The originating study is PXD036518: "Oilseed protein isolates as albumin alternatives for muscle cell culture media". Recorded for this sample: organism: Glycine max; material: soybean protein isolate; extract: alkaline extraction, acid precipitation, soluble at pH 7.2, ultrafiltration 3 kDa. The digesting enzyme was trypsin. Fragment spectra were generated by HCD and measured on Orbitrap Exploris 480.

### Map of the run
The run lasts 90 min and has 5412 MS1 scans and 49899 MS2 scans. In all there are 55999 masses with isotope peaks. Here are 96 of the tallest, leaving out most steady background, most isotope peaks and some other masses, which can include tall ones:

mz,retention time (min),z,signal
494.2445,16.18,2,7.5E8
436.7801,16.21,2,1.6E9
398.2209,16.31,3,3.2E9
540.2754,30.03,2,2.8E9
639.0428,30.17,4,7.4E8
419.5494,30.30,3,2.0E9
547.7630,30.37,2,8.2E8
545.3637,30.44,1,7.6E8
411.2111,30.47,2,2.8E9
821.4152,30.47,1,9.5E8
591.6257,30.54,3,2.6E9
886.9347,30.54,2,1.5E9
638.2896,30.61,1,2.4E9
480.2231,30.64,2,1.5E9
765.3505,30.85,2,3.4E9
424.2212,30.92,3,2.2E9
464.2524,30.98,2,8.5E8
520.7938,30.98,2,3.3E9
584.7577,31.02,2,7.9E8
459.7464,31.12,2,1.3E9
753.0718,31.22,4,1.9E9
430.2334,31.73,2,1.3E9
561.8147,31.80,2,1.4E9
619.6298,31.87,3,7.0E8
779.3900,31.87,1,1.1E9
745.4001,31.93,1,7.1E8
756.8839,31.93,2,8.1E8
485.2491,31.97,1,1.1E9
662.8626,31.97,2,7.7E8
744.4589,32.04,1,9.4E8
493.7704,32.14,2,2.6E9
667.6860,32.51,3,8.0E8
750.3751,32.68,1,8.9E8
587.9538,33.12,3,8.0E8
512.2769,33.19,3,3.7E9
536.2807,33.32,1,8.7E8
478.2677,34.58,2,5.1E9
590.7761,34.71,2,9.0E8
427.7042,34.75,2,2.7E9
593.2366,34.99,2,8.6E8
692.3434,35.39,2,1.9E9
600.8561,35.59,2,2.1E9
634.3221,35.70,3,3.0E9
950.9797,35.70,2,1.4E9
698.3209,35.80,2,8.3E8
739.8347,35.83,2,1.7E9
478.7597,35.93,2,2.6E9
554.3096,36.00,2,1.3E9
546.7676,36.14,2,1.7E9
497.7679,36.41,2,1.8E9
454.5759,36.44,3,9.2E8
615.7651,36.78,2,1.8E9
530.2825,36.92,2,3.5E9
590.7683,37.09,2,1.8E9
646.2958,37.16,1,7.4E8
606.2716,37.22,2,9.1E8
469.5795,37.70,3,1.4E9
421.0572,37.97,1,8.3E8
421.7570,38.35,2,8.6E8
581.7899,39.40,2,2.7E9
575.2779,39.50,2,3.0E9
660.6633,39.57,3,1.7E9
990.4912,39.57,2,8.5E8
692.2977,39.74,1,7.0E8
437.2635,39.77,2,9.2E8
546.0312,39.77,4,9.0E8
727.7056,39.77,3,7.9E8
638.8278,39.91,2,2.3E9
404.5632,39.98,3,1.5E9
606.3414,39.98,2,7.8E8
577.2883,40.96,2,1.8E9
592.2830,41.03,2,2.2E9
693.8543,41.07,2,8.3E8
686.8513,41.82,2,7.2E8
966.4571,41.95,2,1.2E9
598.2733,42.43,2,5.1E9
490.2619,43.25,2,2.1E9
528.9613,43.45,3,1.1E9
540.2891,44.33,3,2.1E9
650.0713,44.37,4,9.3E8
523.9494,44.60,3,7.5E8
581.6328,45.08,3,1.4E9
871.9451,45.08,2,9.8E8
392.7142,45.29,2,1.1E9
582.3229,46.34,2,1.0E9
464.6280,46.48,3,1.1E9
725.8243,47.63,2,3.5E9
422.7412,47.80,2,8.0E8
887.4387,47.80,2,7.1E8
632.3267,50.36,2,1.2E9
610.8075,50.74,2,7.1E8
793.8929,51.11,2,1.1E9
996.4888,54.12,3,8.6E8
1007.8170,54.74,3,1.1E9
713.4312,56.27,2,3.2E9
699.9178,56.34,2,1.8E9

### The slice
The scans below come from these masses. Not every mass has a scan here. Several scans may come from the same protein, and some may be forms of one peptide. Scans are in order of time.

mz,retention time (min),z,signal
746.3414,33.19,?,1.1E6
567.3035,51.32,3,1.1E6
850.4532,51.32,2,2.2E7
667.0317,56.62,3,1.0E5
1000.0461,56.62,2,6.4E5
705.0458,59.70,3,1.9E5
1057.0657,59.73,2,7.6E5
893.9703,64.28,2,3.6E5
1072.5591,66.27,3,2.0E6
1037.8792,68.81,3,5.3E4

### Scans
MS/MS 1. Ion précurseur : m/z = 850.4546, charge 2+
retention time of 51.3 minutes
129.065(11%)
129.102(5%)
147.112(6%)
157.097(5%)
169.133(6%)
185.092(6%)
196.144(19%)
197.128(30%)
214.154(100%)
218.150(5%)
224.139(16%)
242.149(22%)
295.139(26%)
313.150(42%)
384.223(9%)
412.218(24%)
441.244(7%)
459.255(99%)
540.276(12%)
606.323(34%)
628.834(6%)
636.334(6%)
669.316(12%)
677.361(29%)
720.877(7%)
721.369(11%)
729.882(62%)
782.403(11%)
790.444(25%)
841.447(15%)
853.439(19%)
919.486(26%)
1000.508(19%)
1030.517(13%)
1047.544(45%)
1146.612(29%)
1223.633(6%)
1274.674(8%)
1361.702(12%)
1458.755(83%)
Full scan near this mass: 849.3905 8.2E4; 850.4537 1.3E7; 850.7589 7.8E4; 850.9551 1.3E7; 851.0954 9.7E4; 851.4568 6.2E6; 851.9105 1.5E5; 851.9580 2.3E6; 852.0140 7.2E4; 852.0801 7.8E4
Leading candidate: QIPSQVQELAFPGSAK (99%)
From: Beta-conglycinin alpha' subunit (CG-1, P11827)
Peak labels: y1-H2O at 129.102; y1 at 147.112; int(PS-CO) at 157.097; int(PS) at 185.092; a2 at 214.154; y2 at 218.150; b2-H2O at 224.139; b2 at 242.149; int(PSQ-H2O) at 295.139; int(PSQ) at 313.150; int(PSQV) at 412.218; y5-H2O at 441.244; y5 at 459.255; int(PSQVQ) at 540.276; y6 at 606.323; y12-H2O^2 at 628.834; b6-NH3 at 636.334; int(PSQVQE) at 669.316; y7 at 677.361; y14-H2O^2 at 720.877; y14-NH3^2 at 721.369; y14^2 at 729.882; y8 at 790.444; precursor-H2O^2 at 841.447; y9 at 919.486; y10-NH3 at 1030.517; y10 at 1047.544; y11 at 1146.612; b11-H2O at 1223.633; y12 at 1274.674; y13 at 1361.702; y14 at 1458.755

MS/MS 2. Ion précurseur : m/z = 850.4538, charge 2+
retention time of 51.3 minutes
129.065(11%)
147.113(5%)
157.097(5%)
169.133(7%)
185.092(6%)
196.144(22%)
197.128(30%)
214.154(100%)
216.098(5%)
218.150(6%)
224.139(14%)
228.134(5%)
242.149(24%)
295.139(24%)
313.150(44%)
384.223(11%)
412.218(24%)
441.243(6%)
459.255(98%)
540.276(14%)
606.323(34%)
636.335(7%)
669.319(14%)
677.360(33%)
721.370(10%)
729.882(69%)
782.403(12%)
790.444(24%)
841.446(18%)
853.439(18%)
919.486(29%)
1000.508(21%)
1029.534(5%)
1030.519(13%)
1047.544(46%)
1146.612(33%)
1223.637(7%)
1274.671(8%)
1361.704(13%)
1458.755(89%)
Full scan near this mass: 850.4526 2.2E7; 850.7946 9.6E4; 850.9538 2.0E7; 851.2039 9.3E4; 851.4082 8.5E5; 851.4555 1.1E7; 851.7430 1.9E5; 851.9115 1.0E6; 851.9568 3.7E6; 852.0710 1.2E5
Same precursor as scan 1 and at about the same time. Recurring here: scan 1's y8, y9, y10, y11, y12, y13, y14 and y14^2.
Leading candidate: QIPSQVQELAFPGSAK (99%)
From: Beta-conglycinin alpha' subunit (CG-1, P11827)
Peak labels: y1 at 147.113; int(PS-CO) at 157.097; int(PS) at 185.092; a2 at 214.154; int(SQ) at 216.098; y2 at 218.150; b2-H2O at 224.139; int(QV) at 228.134; b2 at 242.149; int(PSQ-H2O) at 295.139; int(PSQ) at 313.150; int(PSQV) at 412.218; y5-H2O at 441.243; y5 at 459.255; int(PSQVQ) at 540.276; y6 at 606.323; b6-NH3 at 636.335; int(PSQVQE) at 669.319; y7 at 677.360; y14-NH3^2 at 721.370; y14^2 at 729.882; y8 at 790.444; precursor-H2O^2 at 841.446; y9 at 919.486; y10-H2O at 1029.534; y10-NH3 at 1030.519; y10 at 1047.544; y11 at 1146.612; b11-H2O at 1223.637; y12 at 1274.671; y13 at 1361.704; y14 at 1458.755

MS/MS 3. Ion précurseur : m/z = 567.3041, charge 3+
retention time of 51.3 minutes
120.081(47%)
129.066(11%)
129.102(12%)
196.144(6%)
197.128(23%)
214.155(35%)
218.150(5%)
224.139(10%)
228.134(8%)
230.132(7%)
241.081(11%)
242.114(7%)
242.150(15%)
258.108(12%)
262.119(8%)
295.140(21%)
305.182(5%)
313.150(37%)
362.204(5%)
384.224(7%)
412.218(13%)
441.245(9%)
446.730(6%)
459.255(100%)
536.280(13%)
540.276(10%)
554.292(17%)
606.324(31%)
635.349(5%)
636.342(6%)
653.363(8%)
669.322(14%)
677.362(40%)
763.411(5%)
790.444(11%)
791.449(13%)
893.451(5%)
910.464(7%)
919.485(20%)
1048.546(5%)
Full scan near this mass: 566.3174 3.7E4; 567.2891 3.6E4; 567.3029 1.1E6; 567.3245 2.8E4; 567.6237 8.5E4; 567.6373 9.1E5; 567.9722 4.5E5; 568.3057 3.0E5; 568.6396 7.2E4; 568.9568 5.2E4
Same neutral mass as scan 2, at another charge and at about the same time. Shared peaks include scan 2's b2, y2, y5, y6, y7, y8 and y9.
Leading candidate: QIPSQVQELAFPGSAK (99%)
From: Beta-conglycinin alpha' subunit (CG-1, P11827)
Peak labels: imm(F) at 120.081; y1-H2O at 129.102; a2 at 214.155; y2 at 218.150; b2-H2O at 224.139; int(QV) at 228.134; y5^2 at 230.132; int(PGS) at 242.114; b2 at 242.150; int(QE) at 258.108; int(PSQ-H2O) at 295.140; y3 at 305.182; int(PSQ) at 313.150; y4 at 362.204; int(PSQV) at 412.218; y5-H2O at 441.245; y5 at 459.255; b5-H2O at 536.280; int(PSQVQ) at 540.276; b5 at 554.292; y6 at 606.324; b6-H2O at 635.349; b6-NH3 at 636.342; b6 at 653.363; int(PSQVQE) at 669.322; y7 at 677.362; b7-H2O at 763.411; y8 at 790.444; b8 at 910.464; y9 at 919.485

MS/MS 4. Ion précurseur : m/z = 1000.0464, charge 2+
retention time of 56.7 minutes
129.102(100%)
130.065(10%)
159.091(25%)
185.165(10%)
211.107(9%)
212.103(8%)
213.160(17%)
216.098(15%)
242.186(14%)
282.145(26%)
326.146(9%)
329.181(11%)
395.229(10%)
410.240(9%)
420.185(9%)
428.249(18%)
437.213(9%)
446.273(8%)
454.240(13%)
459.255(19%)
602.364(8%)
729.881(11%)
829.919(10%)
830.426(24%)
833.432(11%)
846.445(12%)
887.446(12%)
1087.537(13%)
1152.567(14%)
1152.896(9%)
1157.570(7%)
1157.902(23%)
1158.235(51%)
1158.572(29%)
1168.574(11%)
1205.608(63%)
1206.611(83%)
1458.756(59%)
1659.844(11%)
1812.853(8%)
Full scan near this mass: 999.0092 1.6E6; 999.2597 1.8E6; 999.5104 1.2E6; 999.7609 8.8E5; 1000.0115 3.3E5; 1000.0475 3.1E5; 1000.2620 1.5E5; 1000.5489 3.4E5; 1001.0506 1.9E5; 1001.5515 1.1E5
Compared with scan 1, this peptide measures about 299.18 Da heavier. The peaks in common include scan 1's y5, y14 and y14^2.
Leading candidate: VISQIPSQVQELAFPGSAK (60%)
From: Beta-conglycinin alpha' subunit (CG-1, P11827), if the peptide is right
Peak labels: y1-H2O at 129.102; a2 at 185.165; b2 at 213.160; b4-H2O at 410.240; b4 at 428.249; y5 at 459.255; y14^2 at 729.881; y14 at 1458.756

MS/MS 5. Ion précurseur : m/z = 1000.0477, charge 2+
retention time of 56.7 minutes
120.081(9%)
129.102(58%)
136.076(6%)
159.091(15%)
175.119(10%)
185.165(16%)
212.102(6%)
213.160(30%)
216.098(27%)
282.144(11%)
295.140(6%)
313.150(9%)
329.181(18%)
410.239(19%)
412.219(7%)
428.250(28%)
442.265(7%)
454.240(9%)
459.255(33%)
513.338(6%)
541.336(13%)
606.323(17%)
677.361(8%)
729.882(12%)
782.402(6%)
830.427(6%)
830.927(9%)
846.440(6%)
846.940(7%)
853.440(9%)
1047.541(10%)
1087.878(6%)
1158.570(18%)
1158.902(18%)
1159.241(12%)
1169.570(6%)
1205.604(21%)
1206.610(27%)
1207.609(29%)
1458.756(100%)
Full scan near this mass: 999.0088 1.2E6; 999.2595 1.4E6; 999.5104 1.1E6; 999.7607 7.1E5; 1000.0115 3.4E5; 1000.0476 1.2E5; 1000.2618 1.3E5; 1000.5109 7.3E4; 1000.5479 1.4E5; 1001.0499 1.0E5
Compared with scan 1, this peptide measures about 299.19 Da heavier. Recurring here: scan 1's y5, y6, y7, y10, y14 and y14^2. Shifted by that mass: scan 1's b2 to 541.336 (b5 here).
Leading candidate: VISQIPSQVQELAFPGSAK (90%)
From: Beta-conglycinin alpha' subunit (CG-1, P11827)
Peak labels: imm(F) at 120.081; y1-H2O at 129.102; a2 at 185.165; b2 at 213.160; int(SQ) at 216.098; int(PSQ-H2O) at 295.140; int(PSQ) at 313.150; int(ISQ) at 329.181; b4-H2O at 410.239; int(PSQV) at 412.219; b4 at 428.250; int(ISQI) at 442.265; y5 at 459.255; a5 at 513.338; b5 at 541.336; y6 at 606.323; y7 at 677.361; y14^2 at 729.882; y10 at 1047.541; y14 at 1458.756

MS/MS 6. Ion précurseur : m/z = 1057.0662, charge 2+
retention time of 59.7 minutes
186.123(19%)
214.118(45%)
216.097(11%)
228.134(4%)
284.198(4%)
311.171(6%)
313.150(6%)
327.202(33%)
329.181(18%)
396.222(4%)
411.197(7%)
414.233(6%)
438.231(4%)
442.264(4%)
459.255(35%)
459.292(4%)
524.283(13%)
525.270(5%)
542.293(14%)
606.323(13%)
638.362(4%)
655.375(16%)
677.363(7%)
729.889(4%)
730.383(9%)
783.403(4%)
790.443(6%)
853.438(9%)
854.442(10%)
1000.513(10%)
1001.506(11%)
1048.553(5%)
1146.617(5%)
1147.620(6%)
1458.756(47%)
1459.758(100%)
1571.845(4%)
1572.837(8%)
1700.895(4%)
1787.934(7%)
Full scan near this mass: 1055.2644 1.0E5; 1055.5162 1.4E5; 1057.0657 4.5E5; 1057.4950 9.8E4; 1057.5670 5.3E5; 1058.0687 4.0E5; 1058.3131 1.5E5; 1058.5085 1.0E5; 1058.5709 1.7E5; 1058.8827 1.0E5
Compared with scan 5, the neutral mass is about 114.04 Da heavier. Recurring here: that scan's y5, y6, y7, y14 and y14^2. Moved by the same mass: that scan's b2 to 327.202 (b3 here), b4 to 542.293 (b5 here), b5 to 655.375 (b6 here).
Leading candidate: NVISQIPSQVQELAFPGSAK (98%)
From: Beta-conglycinin alpha' subunit (CG-1, P11827)
Peak labels: a2 at 186.123; b2 at 214.118; int(SQ) at 216.097; int(QV) at 228.134; int(ISQ-H2O) at 311.171; int(PSQ) at 313.150; b3 at 327.202; int(ISQ) at 329.181; b4-H2O at 396.222; b4 at 414.233; int(ISQI) at 442.264; y5 at 459.255; b5-NH3 at 525.270; b5 at 542.293; y6 at 606.323; b6 at 655.375; y7 at 677.363; y14^2 at 729.889; y8 at 790.443; precursor-NH3^2 at 1048.553; y11 at 1146.617; y11 iso1 at 1147.620; y14 at 1458.756; y15 at 1571.845

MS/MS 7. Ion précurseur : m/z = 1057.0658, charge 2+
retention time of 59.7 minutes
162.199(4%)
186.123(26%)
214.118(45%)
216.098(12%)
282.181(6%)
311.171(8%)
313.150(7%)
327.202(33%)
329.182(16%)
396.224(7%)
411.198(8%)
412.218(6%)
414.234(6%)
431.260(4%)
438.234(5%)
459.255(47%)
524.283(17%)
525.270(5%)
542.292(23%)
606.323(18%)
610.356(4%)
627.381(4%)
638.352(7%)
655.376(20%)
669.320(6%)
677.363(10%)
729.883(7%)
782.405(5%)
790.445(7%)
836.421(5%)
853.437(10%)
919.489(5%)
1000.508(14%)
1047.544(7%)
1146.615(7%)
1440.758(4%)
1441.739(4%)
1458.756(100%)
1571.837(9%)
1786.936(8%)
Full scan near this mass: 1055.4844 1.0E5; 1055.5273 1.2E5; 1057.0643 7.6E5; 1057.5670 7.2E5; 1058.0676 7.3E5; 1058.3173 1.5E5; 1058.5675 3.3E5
The same precursor as scan 6 and at about the same time. The peaks in common include that scan's y5, y6, y7, y8, y11, y14, y14^2 and y15.
Leading candidate: NVISQIPSQVQELAFPGSAK (99%)
From: Beta-conglycinin alpha' subunit (CG-1, P11827)
Peak labels: a2 at 186.123; b2 at 214.118; int(SQ) at 216.098; int(ISQ-H2O) at 311.171; int(PSQ) at 313.150; b3 at 327.202; int(ISQ) at 329.182; b4-H2O at 396.224; int(PSQV) at 412.218; b4 at 414.234; y5 at 459.255; b5-NH3 at 525.270; b5 at 542.292; y6 at 606.323; a6 at 627.381; b6-NH3 at 638.352; b6 at 655.376; int(PSQVQE) at 669.320; y7 at 677.363; y14^2 at 729.883; y8 at 790.445; y9 at 919.489; y10 at 1047.544; y11 at 1146.615; y14-H2O at 1440.758; y14-NH3 at 1441.739; y14 at 1458.756; y15 at 1571.837; y17 at 1786.936

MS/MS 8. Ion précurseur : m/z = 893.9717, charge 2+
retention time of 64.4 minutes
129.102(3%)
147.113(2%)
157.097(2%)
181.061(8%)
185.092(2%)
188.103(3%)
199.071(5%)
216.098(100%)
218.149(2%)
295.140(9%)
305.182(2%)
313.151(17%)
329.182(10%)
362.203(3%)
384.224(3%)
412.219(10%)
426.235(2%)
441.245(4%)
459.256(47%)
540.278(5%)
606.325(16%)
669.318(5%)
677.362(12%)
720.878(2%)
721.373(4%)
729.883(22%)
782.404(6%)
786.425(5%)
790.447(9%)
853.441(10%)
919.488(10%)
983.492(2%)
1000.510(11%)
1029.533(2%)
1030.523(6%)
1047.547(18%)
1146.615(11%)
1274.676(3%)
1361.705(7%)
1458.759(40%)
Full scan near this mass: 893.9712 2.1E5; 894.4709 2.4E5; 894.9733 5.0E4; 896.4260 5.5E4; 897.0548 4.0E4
Against scan 1, this peptide measures about 87.03 Da heavier. The peaks in common include that scan's y8, y9, y10, y11, y12, y13, y14 and y14^2. Shifted by that mass: scan 1's b2 to 329.182 (b3 here).
Leading candidate: SQIPSQVQELAFPGSAK (99%)
From: Beta-conglycinin alpha' subunit (CG-1, P11827)
Peak labels: y1-H2O at 129.102; y1 at 147.113; int(PS-CO) at 157.097; int(PS) at 185.092; a2 at 188.103; b2-NH3 at 199.071; b2 at 216.098; y2 at 218.149; int(PSQ-H2O) at 295.140; y3 at 305.182; int(PSQ) at 313.151; b3 at 329.182; y4 at 362.203; int(PSQV) at 412.219; b4 at 426.235; y5-H2O at 441.245; y5 at 459.256; int(PSQVQ) at 540.278; y6 at 606.325; int(PSQVQE) at 669.318; y7 at 677.362; y14-H2O^2 at 720.878; y14-NH3^2 at 721.373; y14^2 at 729.883; y15^2 at 786.425; y8 at 790.447; y9 at 919.488; y10-H2O at 1029.533; y10-NH3 at 1030.523; y10 at 1047.547; y11 at 1146.615; y12 at 1274.676; y13 at 1361.705; y14 at 1458.759

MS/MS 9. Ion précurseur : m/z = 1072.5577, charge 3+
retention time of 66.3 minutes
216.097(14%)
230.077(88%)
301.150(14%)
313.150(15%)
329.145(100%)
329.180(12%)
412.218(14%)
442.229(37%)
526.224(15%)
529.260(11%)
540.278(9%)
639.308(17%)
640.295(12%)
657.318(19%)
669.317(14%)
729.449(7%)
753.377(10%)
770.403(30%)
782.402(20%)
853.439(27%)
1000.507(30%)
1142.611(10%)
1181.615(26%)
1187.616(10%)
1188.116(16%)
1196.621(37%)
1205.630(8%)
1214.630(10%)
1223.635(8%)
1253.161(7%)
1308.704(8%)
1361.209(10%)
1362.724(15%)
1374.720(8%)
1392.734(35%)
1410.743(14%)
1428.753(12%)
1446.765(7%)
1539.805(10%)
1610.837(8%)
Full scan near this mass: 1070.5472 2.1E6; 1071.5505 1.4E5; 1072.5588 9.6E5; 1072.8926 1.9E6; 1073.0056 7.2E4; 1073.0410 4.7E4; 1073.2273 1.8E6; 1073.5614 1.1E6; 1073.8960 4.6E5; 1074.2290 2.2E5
Leading candidate: DNVISQIPSQVQELAFPGSAK[Hex]DIENLIK (30%)
From: Beta-conglycinin alpha' subunit (CG-1, P11827), if the peptide is right
Peak labels: int(SQ) at 216.097; b2 at 230.077; a3 at 301.150; int(PSQ) at 313.150; b3 at 329.145; int(ISQ) at 329.180; int(PSQV) at 412.218; b4 at 442.229; b5 at 529.260; int(PSQVQ) at 540.278; b6-H2O at 639.308; b6-NH3 at 640.295; b6 at 657.318; int(PSQVQE) at 669.317; y6 at 729.449; b7-NH3 at 753.377; b7 at 770.403; b11 at 1181.615; y21-H2O^2 at 1214.630; y21^2 at 1223.635; y12-H2O at 1428.753; y12 at 1446.765

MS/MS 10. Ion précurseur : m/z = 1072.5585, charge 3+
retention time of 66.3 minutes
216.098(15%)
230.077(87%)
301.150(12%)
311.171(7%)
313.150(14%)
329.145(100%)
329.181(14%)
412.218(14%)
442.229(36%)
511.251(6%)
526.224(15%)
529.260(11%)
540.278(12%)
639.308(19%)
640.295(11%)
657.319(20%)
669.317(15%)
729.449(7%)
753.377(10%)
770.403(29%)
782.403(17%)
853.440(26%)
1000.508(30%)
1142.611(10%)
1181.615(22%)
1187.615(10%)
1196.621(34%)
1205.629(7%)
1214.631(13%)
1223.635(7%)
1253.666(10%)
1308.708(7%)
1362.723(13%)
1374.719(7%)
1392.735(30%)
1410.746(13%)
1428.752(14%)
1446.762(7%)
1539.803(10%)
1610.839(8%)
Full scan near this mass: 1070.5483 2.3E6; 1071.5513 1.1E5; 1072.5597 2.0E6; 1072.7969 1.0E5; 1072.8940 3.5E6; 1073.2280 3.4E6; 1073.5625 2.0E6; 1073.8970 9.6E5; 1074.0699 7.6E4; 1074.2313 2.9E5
Leading candidate: DNVISQIPSQVQELAFPGSAK[Hex]DIENLIK (35%)
From: Beta-conglycinin alpha' subunit (CG-1, P11827), if the peptide is right
Peak labels: int(SQ) at 216.098; b2 at 230.077; a3 at 301.150; int(ISQ-H2O) at 311.171; int(PSQ) at 313.150; b3 at 329.145; int(ISQ) at 329.181; int(PSQV) at 412.218; b4 at 442.229; b5-H2O at 511.251; b5 at 529.260; int(PSQVQ) at 540.278; b6-H2O at 639.308; b6-NH3 at 640.295; b6 at 657.319; int(PSQVQE) at 669.317; y6 at 729.449; b7-NH3 at 753.377; b7 at 770.403; b11 at 1181.615; y21-H2O^2 at 1214.631; y21^2 at 1223.635; y12-H2O at 1428.752; y12 at 1446.762

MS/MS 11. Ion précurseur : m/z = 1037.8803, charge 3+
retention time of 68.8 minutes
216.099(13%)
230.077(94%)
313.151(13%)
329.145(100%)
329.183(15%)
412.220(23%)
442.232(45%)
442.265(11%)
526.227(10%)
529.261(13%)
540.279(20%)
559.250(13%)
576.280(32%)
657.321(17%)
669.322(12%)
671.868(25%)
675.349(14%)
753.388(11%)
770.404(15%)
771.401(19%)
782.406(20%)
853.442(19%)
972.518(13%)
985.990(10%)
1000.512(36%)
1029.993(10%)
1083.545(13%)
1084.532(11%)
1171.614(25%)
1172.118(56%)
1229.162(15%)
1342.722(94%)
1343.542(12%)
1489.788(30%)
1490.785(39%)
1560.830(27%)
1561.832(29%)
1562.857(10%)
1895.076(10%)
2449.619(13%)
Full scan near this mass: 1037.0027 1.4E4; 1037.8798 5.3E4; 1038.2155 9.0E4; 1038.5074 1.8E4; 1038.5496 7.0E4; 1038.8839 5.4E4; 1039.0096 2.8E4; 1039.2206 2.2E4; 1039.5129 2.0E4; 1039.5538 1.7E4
Leading candidate: DNVISQIPSQVQELAFPGSAK[Carboxymethyl]DIENLIK (30%)
From: Beta-conglycinin alpha' subunit (CG-1, P11827), if the peptide is right
Peak labels: int(SQ) at 216.099; b2 at 230.077; int(PSQ) at 313.151; b3 at 329.145; int(ISQ) at 329.183; int(PSQV) at 412.220; b4 at 442.232; int(ISQI) at 442.265; b5 at 529.261; int(PSQVQ) at 540.279; b6 at 657.321; int(PSQVQE) at 669.322; y12^2 at 671.868; b7 at 770.404; y21^2 at 1171.614; y21^2 iso1 at 1172.118; y12 at 1342.722; y13 at 1489.788; y13 iso1 at 1490.785; y14 at 1560.830; y14 iso1 at 1561.832

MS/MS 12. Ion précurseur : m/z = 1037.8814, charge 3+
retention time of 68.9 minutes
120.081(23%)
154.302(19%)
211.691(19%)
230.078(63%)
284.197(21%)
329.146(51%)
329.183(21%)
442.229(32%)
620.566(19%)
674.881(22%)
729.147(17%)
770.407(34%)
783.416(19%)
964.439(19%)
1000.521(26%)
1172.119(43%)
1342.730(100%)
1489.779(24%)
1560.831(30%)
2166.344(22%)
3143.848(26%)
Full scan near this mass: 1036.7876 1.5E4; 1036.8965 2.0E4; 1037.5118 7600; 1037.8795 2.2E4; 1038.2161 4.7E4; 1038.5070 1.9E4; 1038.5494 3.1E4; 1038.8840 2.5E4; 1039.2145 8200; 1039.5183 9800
Leading candidate: DNVISQIPSQVQELAFPGSAK[Carboxymethyl]DIENLIK (30%)
From: Beta-conglycinin alpha' subunit (CG-1, P11827), if the peptide is right
Peak labels: imm(F) at 120.081; b2 at 230.078; b3 at 329.146; int(ISQ) at 329.183; b4 at 442.229; b7 at 770.407; y12 at 1342.730; y13 at 1489.779; y14 at 1560.831

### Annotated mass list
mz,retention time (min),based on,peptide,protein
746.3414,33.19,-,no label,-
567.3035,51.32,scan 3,QIPSQVQELAFPGSAK,CG-1
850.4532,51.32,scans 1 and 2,QIPSQVQELAFPGSAK,CG-1
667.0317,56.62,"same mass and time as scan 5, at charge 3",VISQIPSQVQELAFPGSAK,CG-1
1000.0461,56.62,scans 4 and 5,VISQIPSQVQELAFPGSAK,CG-1
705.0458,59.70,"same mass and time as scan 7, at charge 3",NVISQIPSQVQELAFPGSAK,CG-1
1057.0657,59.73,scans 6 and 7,NVISQIPSQVQELAFPGSAK,CG-1
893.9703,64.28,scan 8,SQIPSQVQELAFPGSAK,CG-1
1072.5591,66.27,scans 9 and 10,DNVISQIPSQVQELAFPGSAK[Hex]DIENLIK (only a guess),"CG-1, if the peptide is right"
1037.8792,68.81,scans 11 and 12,DNVISQIPSQVQELAFPGSAK[Carboxymethyl]DIENLIK (only a guess),"CG-1, if the peptide is right"

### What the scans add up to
- Scans 1, 2, 3, 5, 6, 7 and 8: 4 peptides of Beta-conglycinin alpha' subunit (CG-1, P11827). These scans cover residues 561-580 of its 621 residues. Scans 4, 9, 10, 11 and 12 may belong here too.